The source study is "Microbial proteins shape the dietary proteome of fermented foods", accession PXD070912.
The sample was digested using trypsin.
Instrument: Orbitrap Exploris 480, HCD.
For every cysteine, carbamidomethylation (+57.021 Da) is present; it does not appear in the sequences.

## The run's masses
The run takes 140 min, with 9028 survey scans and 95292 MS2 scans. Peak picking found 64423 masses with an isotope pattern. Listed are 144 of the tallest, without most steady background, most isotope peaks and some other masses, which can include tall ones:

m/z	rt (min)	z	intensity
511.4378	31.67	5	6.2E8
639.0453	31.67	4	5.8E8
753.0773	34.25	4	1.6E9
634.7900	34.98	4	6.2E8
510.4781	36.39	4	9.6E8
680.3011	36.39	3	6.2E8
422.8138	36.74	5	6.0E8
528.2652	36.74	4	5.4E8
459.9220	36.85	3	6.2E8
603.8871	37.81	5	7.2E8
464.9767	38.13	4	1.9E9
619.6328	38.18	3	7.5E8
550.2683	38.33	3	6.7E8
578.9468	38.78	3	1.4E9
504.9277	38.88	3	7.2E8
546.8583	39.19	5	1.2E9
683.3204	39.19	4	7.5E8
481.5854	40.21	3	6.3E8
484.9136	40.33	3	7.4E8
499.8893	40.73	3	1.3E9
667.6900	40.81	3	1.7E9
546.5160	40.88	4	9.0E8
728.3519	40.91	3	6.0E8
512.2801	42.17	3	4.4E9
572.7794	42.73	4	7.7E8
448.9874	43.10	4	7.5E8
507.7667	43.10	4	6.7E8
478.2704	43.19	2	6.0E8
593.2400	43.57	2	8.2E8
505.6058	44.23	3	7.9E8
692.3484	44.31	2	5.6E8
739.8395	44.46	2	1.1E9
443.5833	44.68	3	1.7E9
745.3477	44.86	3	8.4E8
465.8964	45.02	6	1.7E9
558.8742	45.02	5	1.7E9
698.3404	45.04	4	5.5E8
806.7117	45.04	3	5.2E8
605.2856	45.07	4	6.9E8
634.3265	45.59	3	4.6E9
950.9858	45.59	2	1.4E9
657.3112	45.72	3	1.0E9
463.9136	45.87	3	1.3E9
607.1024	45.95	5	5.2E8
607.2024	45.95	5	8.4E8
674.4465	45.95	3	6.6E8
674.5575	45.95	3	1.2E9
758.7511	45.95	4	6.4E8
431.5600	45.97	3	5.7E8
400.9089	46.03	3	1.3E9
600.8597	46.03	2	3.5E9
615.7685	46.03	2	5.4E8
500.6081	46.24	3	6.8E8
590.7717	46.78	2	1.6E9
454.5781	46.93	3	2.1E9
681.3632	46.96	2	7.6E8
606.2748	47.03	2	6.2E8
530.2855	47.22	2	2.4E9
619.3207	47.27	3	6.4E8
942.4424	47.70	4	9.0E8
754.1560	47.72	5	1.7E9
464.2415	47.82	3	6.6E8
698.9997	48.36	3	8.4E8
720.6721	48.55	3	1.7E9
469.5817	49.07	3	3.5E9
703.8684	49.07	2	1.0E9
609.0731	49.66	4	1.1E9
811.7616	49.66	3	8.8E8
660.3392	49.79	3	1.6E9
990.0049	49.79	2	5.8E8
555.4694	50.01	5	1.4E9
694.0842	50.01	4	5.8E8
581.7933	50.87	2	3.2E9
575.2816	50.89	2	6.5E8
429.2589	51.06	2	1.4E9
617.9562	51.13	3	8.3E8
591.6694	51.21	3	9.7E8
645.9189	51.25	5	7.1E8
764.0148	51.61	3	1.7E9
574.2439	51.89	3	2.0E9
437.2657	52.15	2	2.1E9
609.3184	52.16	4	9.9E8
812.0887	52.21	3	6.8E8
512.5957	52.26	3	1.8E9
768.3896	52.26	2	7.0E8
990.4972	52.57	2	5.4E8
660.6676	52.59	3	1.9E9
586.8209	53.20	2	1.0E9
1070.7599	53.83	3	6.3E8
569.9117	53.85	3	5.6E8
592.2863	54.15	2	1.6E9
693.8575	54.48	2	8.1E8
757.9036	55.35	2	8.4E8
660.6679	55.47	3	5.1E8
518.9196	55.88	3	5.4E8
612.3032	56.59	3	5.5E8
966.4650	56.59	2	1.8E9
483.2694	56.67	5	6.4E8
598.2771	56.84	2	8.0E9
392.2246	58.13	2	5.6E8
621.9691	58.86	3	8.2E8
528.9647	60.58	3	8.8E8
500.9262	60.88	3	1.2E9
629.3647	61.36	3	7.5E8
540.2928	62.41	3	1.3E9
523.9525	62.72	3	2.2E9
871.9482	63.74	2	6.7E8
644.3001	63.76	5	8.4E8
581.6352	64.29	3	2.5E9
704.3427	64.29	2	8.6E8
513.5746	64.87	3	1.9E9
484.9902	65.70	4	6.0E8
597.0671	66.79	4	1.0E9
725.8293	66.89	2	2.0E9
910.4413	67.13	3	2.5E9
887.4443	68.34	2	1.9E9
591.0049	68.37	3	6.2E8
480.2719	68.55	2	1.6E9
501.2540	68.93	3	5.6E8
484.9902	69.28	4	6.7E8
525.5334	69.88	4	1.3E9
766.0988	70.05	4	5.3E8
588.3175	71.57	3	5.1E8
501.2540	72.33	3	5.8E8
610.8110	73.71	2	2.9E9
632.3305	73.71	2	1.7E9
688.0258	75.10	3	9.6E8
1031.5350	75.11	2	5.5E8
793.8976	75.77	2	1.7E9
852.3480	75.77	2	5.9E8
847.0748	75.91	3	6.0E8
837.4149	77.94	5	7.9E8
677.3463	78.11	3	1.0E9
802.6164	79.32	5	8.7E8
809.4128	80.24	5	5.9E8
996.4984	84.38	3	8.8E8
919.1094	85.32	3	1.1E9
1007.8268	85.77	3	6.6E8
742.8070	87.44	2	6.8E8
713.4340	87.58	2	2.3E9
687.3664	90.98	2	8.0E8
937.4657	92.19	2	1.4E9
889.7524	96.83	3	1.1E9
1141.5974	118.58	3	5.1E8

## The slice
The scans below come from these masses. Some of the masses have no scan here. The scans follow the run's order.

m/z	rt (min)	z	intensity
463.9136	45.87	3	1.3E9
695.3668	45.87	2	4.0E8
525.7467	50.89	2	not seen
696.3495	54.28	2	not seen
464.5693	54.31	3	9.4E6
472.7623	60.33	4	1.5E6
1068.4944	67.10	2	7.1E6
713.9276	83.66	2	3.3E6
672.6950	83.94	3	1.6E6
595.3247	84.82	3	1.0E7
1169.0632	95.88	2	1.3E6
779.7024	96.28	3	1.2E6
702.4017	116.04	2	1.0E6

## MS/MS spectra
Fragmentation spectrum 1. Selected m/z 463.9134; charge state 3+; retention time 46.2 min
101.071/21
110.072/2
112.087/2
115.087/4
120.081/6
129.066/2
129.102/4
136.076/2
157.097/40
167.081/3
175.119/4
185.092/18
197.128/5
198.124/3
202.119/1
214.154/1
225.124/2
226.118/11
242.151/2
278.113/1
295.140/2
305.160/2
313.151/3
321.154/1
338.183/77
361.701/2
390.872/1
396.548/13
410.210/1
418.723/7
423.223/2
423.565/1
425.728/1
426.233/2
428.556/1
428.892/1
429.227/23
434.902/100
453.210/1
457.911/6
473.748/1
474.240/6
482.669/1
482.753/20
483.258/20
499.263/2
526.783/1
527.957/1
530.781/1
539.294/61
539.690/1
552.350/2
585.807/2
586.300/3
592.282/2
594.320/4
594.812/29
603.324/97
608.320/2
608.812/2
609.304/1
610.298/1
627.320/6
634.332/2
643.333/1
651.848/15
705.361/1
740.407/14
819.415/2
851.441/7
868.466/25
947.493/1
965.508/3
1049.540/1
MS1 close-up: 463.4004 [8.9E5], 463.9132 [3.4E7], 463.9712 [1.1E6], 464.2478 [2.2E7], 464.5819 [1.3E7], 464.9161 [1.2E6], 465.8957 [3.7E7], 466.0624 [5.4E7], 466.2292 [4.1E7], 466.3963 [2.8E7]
Rank 1: SPQLQNLRDYR [0.99]
Matched peaks: 101.071 = imm Q; 112.087 = imm R-NH3; 136.076 = imm Y; 157.097 = a2; 167.081 = b2-H2O; 175.119 = y1; 185.092 = b2; 198.124 = PQ-CO internal; 214.154 = QL-CO internal; 226.118 = PQ internal; 242.151 = QL internal; 295.140 = b3-H2O; 305.160 = y4++; 313.151 = b3; 321.154 = y2-NH3; 338.183 = y2; 361.701 = y5++; 410.210 = y6-NH3++; 418.723 = y6++; 426.233 = b4; 434.902 = y10+++; 453.210 = y3; 457.911 = precursor-H2O+++; 473.748 = y7-H2O++; 474.240 = y7-NH3++; 482.753 = y7++; 483.258 = y7++ 13C; 499.263 = NLRD internal; 526.783 = b9++; 530.781 = y8-NH3++; 539.294 = y8++; 592.282 = y4-NH3; 594.320 = y9-H2O++; 594.812 = y9-NH3++; 603.324 = y9++; 643.333 = y10-NH3++; 651.848 = y10++; 819.415 = y6-NH3

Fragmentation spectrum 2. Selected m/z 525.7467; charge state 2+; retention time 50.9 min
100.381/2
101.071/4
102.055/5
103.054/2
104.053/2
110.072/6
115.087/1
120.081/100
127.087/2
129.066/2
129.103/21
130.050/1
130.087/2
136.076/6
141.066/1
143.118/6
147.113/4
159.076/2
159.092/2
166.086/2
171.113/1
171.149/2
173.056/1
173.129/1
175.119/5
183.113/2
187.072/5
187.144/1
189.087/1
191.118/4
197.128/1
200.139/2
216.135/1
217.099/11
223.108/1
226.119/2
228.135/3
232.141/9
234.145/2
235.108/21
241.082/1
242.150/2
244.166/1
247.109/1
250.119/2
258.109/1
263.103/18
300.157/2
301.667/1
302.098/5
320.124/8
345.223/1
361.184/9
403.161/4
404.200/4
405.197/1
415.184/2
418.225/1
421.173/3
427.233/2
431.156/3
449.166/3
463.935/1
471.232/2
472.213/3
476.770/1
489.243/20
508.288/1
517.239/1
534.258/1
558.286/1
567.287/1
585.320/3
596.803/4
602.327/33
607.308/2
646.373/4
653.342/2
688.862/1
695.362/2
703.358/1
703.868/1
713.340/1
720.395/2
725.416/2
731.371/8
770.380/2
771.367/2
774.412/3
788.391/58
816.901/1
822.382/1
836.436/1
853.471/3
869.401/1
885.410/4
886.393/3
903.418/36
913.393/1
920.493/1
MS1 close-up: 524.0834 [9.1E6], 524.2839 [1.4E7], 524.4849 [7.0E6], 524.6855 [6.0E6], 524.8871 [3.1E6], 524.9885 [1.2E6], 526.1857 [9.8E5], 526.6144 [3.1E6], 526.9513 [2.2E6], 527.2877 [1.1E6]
Rank 1: FDGELQEGR [0.99]
Matched peaks: 101.071 = imm Q; 102.055 = imm E; 120.081 = imm F; 159.076 = GE-CO internal; 173.056 = DG internal; 175.119 = y1; 187.072 = GE internal; 232.141 = y2; 235.108 = a2; 242.150 = LQ internal; 258.109 = QE internal; 263.103 = b2; 300.157 = GEL internal; 301.667 = y5++; 302.098 = DGE internal; 320.124 = b3; 361.184 = y3; 415.184 = DGEL internal; 421.173 = a4; 431.156 = b4-H2O; 449.166 = b4; 471.232 = y4-H2O; 472.213 = y4-NH3; 489.243 = y4; 517.239 = precursor-NH3++; 602.327 = y5; 731.371 = y6; 770.380 = y7-H2O; 771.367 = y7-NH3; 788.391 = y7; 885.410 = y8-H2O; 886.393 = y8-NH3; 903.418 = y8

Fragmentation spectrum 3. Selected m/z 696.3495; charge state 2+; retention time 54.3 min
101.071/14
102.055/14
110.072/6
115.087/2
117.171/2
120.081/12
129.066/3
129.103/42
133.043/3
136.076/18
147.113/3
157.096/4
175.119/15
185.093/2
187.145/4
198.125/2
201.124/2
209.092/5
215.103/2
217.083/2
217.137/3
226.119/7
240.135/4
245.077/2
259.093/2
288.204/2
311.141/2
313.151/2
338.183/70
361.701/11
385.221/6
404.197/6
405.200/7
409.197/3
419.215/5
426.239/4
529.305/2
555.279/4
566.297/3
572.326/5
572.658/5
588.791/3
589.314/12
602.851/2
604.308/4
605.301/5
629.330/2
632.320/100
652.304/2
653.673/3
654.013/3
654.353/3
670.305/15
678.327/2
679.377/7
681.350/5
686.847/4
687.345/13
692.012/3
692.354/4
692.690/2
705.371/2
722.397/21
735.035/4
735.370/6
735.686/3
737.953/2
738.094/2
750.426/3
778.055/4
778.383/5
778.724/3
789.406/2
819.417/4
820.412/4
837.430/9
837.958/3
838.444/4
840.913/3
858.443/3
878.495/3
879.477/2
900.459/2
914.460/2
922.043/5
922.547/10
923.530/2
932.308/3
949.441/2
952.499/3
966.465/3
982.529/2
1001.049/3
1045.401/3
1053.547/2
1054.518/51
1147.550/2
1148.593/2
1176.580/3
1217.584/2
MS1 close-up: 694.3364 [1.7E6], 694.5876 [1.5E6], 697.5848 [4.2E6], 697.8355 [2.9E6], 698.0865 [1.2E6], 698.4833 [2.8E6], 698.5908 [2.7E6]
Against scan 1, the neutral mass is about 1.97 Da heavier. Recurring here: that scan's b2, b3, b4, y1, y2 and y5++. Moved by the same mass, divided by the ion's charge: scan 1's y9++ to 604.308.
Rank 1: SPQLQ(deam)N(deam)LRDYR [0.99]
Matched peaks: 101.071 = imm Q; 136.076 = imm Y; 157.096 = a2; 175.119 = y1; 185.093 = b2; 313.151 = b3; 338.183 = y2; 361.701 = y5++; 385.221 = N(deam)LR internal; 419.215 = y6++; 426.239 = b4; 555.279 = b5; 604.308 = y9++; 670.305 = b6; 687.345 = precursor-H2O++; 705.371 = y5-NH3; 722.397 = y5; 819.417 = y6-H2O; 837.430 = y6; 949.441 = y7-NH3; 966.465 = y7; 1054.518 = b9; 1217.584 = b10

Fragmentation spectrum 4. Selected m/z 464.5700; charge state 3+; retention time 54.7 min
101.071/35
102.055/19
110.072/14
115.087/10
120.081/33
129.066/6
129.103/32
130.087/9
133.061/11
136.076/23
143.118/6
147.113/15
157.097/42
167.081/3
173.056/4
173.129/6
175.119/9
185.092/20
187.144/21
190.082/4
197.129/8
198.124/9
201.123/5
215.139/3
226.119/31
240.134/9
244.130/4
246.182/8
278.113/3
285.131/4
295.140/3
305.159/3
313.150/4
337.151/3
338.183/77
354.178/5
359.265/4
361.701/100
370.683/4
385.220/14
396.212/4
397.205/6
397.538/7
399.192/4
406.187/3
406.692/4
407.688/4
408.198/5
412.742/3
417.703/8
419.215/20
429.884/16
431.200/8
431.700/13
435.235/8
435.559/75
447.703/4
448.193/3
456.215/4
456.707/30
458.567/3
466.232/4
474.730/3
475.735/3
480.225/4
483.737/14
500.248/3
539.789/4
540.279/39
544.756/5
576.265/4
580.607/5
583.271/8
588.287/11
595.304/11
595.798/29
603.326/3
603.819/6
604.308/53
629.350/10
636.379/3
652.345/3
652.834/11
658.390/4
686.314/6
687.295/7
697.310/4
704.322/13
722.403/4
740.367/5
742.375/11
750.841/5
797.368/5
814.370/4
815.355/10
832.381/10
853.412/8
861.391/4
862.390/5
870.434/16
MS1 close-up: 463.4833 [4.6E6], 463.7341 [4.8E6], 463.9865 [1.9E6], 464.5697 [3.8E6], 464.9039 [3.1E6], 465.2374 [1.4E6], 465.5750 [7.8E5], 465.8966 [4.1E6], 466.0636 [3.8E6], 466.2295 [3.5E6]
Same neutral mass as scan 3, at another charge and at about the same time. Recurring here: that scan's b2, b3, y1, y2, y5++, y6++ and y9++.
Rank 1: SPQLQ(deam)N(deam)LRDYR [0.99]
Matched peaks: 101.071 = imm Q; 136.076 = imm Y; 157.097 = a2; 167.081 = b2-H2O; 175.119 = y1; 185.092 = b2; 295.140 = b3-H2O; 305.159 = y4++; 313.150 = b3; 338.183 = y2; 361.701 = y5++; 385.220 = N(deam)LR internal; 419.215 = y6++; 435.559 = y10+++; 458.567 = precursor-H2O+++; 474.730 = y7-H2O++; 483.737 = y7++; 500.248 = N(deam)LRD internal; 540.279 = y8++; 583.271 = PQLQ(deam)N(deam) internal; 595.304 = y9-H2O++; 595.798 = y9-NH3++; 604.308 = y9++; 652.834 = y10++

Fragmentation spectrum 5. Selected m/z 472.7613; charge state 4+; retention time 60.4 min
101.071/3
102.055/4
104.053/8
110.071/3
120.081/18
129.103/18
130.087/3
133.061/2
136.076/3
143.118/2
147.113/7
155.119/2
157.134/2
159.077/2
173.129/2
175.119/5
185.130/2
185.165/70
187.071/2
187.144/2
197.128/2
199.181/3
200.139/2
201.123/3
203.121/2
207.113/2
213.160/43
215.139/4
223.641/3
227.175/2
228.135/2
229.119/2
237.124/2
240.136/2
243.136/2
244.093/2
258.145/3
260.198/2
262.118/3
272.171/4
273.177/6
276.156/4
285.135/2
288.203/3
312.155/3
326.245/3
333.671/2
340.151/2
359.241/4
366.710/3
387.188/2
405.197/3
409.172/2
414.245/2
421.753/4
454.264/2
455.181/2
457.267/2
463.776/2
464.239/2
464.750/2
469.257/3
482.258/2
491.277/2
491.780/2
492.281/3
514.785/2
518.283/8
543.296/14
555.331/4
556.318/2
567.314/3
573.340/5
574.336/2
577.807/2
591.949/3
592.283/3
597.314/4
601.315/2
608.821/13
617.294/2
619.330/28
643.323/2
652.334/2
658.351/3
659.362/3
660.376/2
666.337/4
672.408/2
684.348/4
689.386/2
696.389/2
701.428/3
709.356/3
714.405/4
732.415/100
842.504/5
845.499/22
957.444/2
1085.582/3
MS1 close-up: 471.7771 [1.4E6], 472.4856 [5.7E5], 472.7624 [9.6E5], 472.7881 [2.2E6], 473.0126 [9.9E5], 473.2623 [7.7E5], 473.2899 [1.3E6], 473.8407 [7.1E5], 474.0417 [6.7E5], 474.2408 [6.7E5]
Rank 1: FKTPVVMGGEPDKEILK [0.99]
Matched peaks: 102.055 = imm E; 104.053 = imm M; 120.081 = imm F; 129.103 = y1-H2O; 130.087 = y1-NH3; 147.113 = y1; 187.144 = y3++; 260.198 = y2; 421.753 = y7++; 514.785 = y9++; 543.296 = y10++; 555.331 = b5-H2O; 556.318 = b5-NH3; 573.340 = b5; 608.821 = y11++; 658.351 = y12++; 672.408 = b6; 842.504 = y7; 1085.582 = y10

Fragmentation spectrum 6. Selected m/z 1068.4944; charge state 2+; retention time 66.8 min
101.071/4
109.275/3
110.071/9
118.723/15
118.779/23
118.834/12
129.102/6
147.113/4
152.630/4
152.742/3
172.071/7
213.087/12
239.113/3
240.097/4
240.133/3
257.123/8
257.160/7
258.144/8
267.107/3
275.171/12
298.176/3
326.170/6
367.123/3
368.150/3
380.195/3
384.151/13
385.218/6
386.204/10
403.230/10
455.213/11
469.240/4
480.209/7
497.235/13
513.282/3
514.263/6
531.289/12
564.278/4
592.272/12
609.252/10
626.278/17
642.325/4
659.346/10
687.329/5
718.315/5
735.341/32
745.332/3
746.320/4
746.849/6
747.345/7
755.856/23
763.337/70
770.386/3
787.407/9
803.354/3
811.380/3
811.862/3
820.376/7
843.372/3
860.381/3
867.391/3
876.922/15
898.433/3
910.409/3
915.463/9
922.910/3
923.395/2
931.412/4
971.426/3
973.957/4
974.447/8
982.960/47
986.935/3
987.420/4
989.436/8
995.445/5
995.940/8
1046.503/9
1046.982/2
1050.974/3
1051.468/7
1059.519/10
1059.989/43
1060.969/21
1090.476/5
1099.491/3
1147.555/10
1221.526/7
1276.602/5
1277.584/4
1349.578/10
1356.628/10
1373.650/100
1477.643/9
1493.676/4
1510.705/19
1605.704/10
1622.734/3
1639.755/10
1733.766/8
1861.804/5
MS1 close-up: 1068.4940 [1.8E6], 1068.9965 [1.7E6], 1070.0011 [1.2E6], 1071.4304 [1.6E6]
Rank 1: GNPDIEHPETMQQQQQQK [0.99]
Matched peaks: 101.071 = imm Q; 110.071 = imm H; 129.102 = y1-H2O; 147.113 = y1; 172.071 = b2; 213.087 = PD internal; 239.113 = EH-CO internal; 257.123 = QQ internal; 257.160 = y2-H2O; 258.144 = y2-NH3; 267.107 = EH internal; 275.171 = y2; 326.170 = PDI internal; 367.123 = b4-NH3; 380.195 = IEH internal; 384.151 = b4; 385.218 = y3-H2O; 386.204 = y3-NH3; 403.230 = y3; 455.213 = PDIE internal; 469.240 = a5; 480.209 = b5-NH3; 497.235 = b5; 513.282 = y4-H2O; 514.263 = y4-NH3; 531.289 = y4; 592.272 = PDIEH internal; 609.252 = b6-NH3; 626.278 = b6; 642.325 = y5-NH3; 659.346 = y5; 687.329 = y11++; 735.341 = a7; 745.332 = b7-H2O; 746.320 = b7-NH3; 746.849 = y12-H2O++; 747.345 = y12-NH3++; 755.856 = y12++; 763.337 = b7; 770.386 = y6-NH3; 787.407 = y6; 803.354 = b14++; 811.380 = y13-H2O++; 811.862 = y13-NH3++; 820.376 = y13++; 843.372 = b8-NH3; 860.381 = b8; 867.391 = b15++; 876.922 = y14++; 898.433 = y7-NH3; 915.463 = y7; 931.412 = b16++; 971.426 = b9-H2O; 973.957 = y16-H2O++; 974.447 = y16-NH3++; 982.960 = y16++; 986.935 = b17-NH3++; 989.436 = b9; 995.445 = b17++; 995.940 = b17++ 13C; 1046.503 = y8; 1059.989 = precursor-NH3++; 1090.476 = b10; 1147.555 = y9; 1221.526 = b11; 1276.602 = y10; 1349.578 = b12; 1356.628 = y11-NH3; 1373.650 = y11; 1477.643 = b13; 1493.676 = y12-NH3; 1510.705 = y12; 1605.704 = b14; 1622.734 = y13-NH3; 1639.755 = y13; 1733.766 = b15; 1861.804 = b16

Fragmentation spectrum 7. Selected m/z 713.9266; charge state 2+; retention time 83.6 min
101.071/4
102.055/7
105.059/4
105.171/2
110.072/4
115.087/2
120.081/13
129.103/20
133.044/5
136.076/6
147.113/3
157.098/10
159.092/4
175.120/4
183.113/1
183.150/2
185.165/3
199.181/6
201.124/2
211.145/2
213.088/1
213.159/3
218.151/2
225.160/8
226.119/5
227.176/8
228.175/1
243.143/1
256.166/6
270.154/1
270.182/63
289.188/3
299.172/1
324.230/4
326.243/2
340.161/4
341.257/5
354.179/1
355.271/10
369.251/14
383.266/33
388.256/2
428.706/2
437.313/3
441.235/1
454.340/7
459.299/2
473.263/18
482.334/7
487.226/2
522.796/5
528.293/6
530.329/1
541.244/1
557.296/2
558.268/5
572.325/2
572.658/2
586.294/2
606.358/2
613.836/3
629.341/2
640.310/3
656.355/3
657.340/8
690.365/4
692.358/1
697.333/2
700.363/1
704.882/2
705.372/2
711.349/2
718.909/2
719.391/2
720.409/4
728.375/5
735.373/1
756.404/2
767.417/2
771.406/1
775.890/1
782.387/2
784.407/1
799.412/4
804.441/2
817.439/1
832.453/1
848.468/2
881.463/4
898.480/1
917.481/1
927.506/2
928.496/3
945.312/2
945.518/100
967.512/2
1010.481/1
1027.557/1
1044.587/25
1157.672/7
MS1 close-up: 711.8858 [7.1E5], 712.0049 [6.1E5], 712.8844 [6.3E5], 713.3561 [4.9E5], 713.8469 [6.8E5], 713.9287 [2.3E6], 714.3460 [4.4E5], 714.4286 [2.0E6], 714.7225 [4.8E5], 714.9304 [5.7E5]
Rank 1: GVLIVPQNFAVAAK [0.99]
Matched peaks: 101.071 = imm Q; 120.081 = imm F; 129.103 = a2; 147.113 = y1; 157.098 = b2; 185.165 = VL-CO internal; 199.181 = LI-CO internal; 201.124 = y2-NH3; 213.159 = VL internal; 218.151 = y2; 226.119 = PQ internal; 227.176 = LI internal; 270.182 = b3; 289.188 = y3; 326.243 = VLI internal; 340.161 = PQN internal; 355.271 = a4; 383.266 = b4; 388.256 = y4; 454.340 = a5; 459.299 = y5; 473.263 = y9++; 482.334 = b5; 522.796 = y10++; 558.268 = PQNFA internal; 606.358 = y6; 657.340 = PQNFAV internal; 720.409 = y7; 848.468 = y8; 928.496 = y9-NH3; 945.518 = y9; 1027.557 = y10-NH3; 1044.587 = y10; 1157.672 = y11

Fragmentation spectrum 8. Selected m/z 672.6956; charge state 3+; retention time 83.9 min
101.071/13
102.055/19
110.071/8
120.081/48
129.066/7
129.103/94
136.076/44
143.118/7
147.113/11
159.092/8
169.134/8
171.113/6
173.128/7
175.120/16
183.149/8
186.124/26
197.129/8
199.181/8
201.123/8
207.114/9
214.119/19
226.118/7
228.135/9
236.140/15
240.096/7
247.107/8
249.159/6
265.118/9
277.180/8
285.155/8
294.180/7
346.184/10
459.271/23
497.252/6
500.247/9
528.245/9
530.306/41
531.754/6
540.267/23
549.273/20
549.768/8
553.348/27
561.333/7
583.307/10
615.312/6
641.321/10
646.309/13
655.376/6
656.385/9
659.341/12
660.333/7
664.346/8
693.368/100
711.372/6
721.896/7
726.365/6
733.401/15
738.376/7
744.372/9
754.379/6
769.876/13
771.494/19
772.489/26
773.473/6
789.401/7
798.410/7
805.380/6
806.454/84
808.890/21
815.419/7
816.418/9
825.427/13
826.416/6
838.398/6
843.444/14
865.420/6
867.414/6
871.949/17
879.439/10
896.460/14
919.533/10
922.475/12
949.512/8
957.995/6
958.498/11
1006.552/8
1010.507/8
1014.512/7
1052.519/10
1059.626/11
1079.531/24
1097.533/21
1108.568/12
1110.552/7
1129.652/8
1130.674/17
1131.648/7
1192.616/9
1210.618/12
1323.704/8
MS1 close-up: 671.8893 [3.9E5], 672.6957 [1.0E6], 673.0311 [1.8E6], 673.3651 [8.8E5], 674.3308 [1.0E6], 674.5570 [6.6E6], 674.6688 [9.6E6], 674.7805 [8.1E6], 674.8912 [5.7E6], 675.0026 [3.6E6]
Rank 1: VPHYTLNANSIIYALNGR [0.99]
Matched peaks: 110.071 = imm H; 136.076 = imm Y; 169.134 = a2; 175.120 = y1; 197.129 = b2; 285.155 = LNG internal; 346.184 = y3; 459.271 = y4; 497.252 = b4; 530.306 = y5; 540.267 = b10-H2O++; 549.273 = b10++; 693.368 = y6; 711.372 = b6; 806.454 = y7; 825.427 = b7; 879.439 = b8-NH3; 896.460 = b8; 919.533 = y8; 1010.507 = b9; 1079.531 = b10-H2O; 1097.533 = b10; 1192.616 = b11-H2O; 1210.618 = b11; 1323.704 = b12

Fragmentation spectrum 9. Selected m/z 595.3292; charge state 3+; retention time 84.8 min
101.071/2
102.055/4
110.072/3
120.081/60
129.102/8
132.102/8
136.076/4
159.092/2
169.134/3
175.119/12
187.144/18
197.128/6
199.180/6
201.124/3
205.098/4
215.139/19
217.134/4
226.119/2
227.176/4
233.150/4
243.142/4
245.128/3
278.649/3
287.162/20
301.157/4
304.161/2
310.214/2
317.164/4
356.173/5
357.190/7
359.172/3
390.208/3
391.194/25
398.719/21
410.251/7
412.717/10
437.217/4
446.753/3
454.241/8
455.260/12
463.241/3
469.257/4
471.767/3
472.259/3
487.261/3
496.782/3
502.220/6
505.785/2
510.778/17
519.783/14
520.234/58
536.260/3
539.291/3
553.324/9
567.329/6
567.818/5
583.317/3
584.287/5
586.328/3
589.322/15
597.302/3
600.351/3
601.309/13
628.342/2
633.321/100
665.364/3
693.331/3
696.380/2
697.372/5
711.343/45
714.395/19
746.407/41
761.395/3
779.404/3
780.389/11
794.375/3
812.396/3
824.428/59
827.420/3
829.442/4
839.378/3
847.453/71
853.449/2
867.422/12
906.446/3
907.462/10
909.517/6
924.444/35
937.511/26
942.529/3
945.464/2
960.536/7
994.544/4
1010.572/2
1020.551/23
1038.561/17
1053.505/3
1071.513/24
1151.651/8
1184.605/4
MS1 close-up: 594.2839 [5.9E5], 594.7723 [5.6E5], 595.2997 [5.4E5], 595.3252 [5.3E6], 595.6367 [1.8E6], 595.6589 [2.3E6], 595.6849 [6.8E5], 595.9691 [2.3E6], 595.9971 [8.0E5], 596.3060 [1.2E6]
Rank 1: GPVREGDILTLLESER [0.90]
Matched peaks: 102.055 = imm E; 169.134 = PV-CO internal; 175.119 = y1; 187.144 = LT-CO internal; 197.128 = PV internal; 199.180 = IL-CO internal; 215.139 = LT internal; 227.176 = IL internal; 304.161 = y2; 317.164 = y5++; 356.173 = b7++; 391.194 = y3; 410.251 = b4; 412.717 = b8++; 469.257 = b9++; 471.767 = y8-H2O++; 472.259 = y8-NH3++; 510.778 = b10-H2O++; 519.783 = b10++; 520.234 = y4; 539.291 = b5; 589.322 = precursor-H2O+++; 633.321 = y5; 693.331 = b7-H2O; 711.343 = b7; 746.407 = y6; 824.428 = b8; 829.442 = y7-H2O; 847.453 = y7; 909.517 = a9; 937.511 = b9; 942.529 = y8-H2O; 960.536 = y8; 1020.551 = b10-H2O; 1038.561 = b10; 1151.651 = b11

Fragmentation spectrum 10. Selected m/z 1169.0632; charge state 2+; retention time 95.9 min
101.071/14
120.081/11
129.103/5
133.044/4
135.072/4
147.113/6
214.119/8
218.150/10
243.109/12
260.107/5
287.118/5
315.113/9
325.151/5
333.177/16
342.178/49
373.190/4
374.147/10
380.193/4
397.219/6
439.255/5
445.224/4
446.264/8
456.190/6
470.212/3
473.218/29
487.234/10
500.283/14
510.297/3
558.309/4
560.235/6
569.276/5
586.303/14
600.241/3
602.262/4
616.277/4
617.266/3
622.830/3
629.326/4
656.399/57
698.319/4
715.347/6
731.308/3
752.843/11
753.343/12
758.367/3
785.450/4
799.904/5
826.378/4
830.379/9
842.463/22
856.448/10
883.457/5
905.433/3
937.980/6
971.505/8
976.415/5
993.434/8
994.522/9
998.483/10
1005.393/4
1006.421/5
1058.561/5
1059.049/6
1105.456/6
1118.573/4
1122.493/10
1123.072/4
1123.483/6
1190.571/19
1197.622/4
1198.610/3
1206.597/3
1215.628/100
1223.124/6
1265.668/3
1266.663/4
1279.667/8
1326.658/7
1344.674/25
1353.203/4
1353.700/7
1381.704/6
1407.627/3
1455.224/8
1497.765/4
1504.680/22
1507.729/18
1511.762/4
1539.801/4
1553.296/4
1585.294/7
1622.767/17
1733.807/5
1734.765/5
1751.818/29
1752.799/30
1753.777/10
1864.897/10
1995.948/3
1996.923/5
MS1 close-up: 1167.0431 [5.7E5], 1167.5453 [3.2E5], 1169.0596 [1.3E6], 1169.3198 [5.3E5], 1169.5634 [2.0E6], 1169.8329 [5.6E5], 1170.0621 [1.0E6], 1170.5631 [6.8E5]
Rank 1: VNQMIEDYEPFEGEPLLDAK [0.90]
Matched peaks: 101.071 = imm Q; 120.081 = imm F; 129.103 = y1-H2O; 147.113 = y1; 214.119 = b2; 218.150 = y2; 243.109 = NQ internal; 260.107 = QM internal; 325.151 = b3-NH3; 333.177 = y3; 342.178 = b3; 373.190 = QMI internal; 439.255 = PLLD internal; 445.224 = a4; 446.264 = y4; 456.190 = b4-NH3; 473.218 = b4; 487.234 = NQMI internal; 510.297 = PLLDA internal; 558.309 = a5; 560.235 = PFEGE internal; 569.276 = b5-NH3; 586.303 = b5; 656.399 = y6; 698.319 = b6-NH3; 715.347 = b6; 785.450 = y7; 830.379 = b7; 842.463 = y8; 971.505 = y9; 976.415 = b8-NH3; 993.434 = b8; 998.483 = y17++; 1105.456 = b9-NH3; 1118.573 = y10; 1122.493 = b9; 1197.622 = y11-H2O; 1198.610 = y11-NH3; 1215.628 = y11; 1326.658 = y12-H2O; 1344.674 = y12; 1507.729 = y13; 1622.767 = y14; 1733.807 = y15-H2O; 1734.765 = y15-NH3; 1751.818 = y15; 1864.897 = y16; 1995.948 = y17

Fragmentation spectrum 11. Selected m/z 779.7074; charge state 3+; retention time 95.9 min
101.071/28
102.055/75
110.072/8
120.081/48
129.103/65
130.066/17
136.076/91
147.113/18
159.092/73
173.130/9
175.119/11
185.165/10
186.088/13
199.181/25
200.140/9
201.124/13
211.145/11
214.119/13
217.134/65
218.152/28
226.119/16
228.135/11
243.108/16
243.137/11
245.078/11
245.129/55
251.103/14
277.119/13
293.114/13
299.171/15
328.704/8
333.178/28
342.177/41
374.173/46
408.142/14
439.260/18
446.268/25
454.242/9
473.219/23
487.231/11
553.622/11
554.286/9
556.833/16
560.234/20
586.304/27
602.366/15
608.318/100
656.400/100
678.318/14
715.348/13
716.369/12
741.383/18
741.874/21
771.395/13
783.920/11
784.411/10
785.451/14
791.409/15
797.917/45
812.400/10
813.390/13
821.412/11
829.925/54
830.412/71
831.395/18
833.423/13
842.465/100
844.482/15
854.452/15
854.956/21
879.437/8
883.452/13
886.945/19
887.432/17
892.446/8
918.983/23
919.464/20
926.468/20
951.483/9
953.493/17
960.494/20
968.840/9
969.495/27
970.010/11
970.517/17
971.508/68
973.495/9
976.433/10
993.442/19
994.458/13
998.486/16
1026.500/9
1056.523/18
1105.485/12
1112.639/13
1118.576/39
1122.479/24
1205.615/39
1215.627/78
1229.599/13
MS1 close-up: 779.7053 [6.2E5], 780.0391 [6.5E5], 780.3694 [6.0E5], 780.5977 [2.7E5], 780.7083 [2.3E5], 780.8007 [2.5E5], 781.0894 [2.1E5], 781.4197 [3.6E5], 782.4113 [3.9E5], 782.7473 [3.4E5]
The same neutral mass as scan 10, in a different charge state and at about the same time. The peaks in common include scan 10's y2, y3, y6, y7, y8, y9, y10 and y11.
Rank 1: VNQMIEDYEPFEGEPLLDAK [0.99]
Matched peaks: 101.071 = imm Q; 102.055 = imm E; 120.081 = imm F; 129.103 = y1-H2O; 136.076 = imm Y; 147.113 = y1; 200.140 = y2-H2O; 201.124 = y2-NH3; 214.119 = b2; 218.152 = y2; 328.704 = y6++; 333.178 = y3; 342.177 = b3; 374.173 = MIE internal; 408.142 = EDY internal; 439.260 = PLLD internal; 473.219 = b4; 560.234 = PFEGE internal; 586.304 = b5; 608.318 = y11++; 656.400 = y6; 715.348 = b6; 785.451 = y7; 842.465 = y8; 953.493 = y9-H2O; 971.508 = y9; 993.442 = b8; 1118.576 = y10; 1122.479 = b9; 1215.627 = y11

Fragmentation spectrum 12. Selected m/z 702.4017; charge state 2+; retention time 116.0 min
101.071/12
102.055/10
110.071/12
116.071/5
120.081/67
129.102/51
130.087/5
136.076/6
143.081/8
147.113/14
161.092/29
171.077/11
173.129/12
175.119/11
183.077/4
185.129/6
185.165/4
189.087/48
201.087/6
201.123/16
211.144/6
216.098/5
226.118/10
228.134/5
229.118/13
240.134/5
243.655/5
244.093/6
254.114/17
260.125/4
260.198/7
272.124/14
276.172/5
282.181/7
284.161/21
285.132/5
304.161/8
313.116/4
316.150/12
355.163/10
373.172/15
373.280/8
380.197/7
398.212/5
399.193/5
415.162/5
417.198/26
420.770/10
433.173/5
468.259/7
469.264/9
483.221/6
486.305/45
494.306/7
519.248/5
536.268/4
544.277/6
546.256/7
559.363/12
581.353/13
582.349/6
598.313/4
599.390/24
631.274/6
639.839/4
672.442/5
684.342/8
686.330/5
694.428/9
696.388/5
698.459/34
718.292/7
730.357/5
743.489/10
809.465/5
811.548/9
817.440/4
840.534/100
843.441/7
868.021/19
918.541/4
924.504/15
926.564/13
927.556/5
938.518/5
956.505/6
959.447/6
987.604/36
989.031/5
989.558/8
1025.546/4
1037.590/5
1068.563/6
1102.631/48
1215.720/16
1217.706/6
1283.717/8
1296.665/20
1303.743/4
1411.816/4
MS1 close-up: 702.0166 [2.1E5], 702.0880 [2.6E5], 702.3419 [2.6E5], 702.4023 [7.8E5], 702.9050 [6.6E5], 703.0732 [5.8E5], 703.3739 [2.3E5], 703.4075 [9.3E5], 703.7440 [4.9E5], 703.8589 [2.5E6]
Rank 1: TSLDFPALWLLK [0.99]
Matched peaks: 120.081 = imm F; 129.102 = y1-H2O; 130.087 = y1-NH3; 147.113 = y1; 161.092 = a2; 171.077 = b2-H2O; 173.129 = SL-CO internal; 185.129 = AL internal; 189.087 = b2; 201.123 = SL internal; 229.118 = LD internal; 260.198 = y2; 282.181 = PAL internal; 284.161 = b3-H2O; 316.150 = SLD internal; 373.280 = y3; 399.193 = b4-H2O; 417.198 = b4; 420.770 = y7++; 468.259 = PALW internal; 494.306 = y8++; 546.256 = b5-H2O; 559.363 = y4; 672.442 = y5; 694.428 = PALWLL internal; 743.489 = y6; 840.534 = y7; 987.604 = y8; 1102.631 = y9; 1215.720 = y10

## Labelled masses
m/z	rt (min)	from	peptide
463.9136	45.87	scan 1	SPQLQNLRDYR
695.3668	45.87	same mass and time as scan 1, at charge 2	SPQLQNLRDYR
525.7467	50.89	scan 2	FDGELQEGR
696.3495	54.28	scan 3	SPQLQ(deam)N(deam)LRDYR
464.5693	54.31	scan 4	SPQLQ(deam)N(deam)LRDYR
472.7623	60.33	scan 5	FKTPVVMGGEPDKEILK
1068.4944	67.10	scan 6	GNPDIEHPETMQQQQQQK
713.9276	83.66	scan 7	GVLIVPQNFAVAAK
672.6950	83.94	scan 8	VPHYTLNANSIIYALNGR
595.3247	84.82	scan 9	GPVREGDILTLLESER
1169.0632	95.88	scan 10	VNQMIEDYEPFEGEPLLDAK
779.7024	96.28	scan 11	VNQMIEDYEPFEGEPLLDAK
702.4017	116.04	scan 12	TSLDFPALWLLK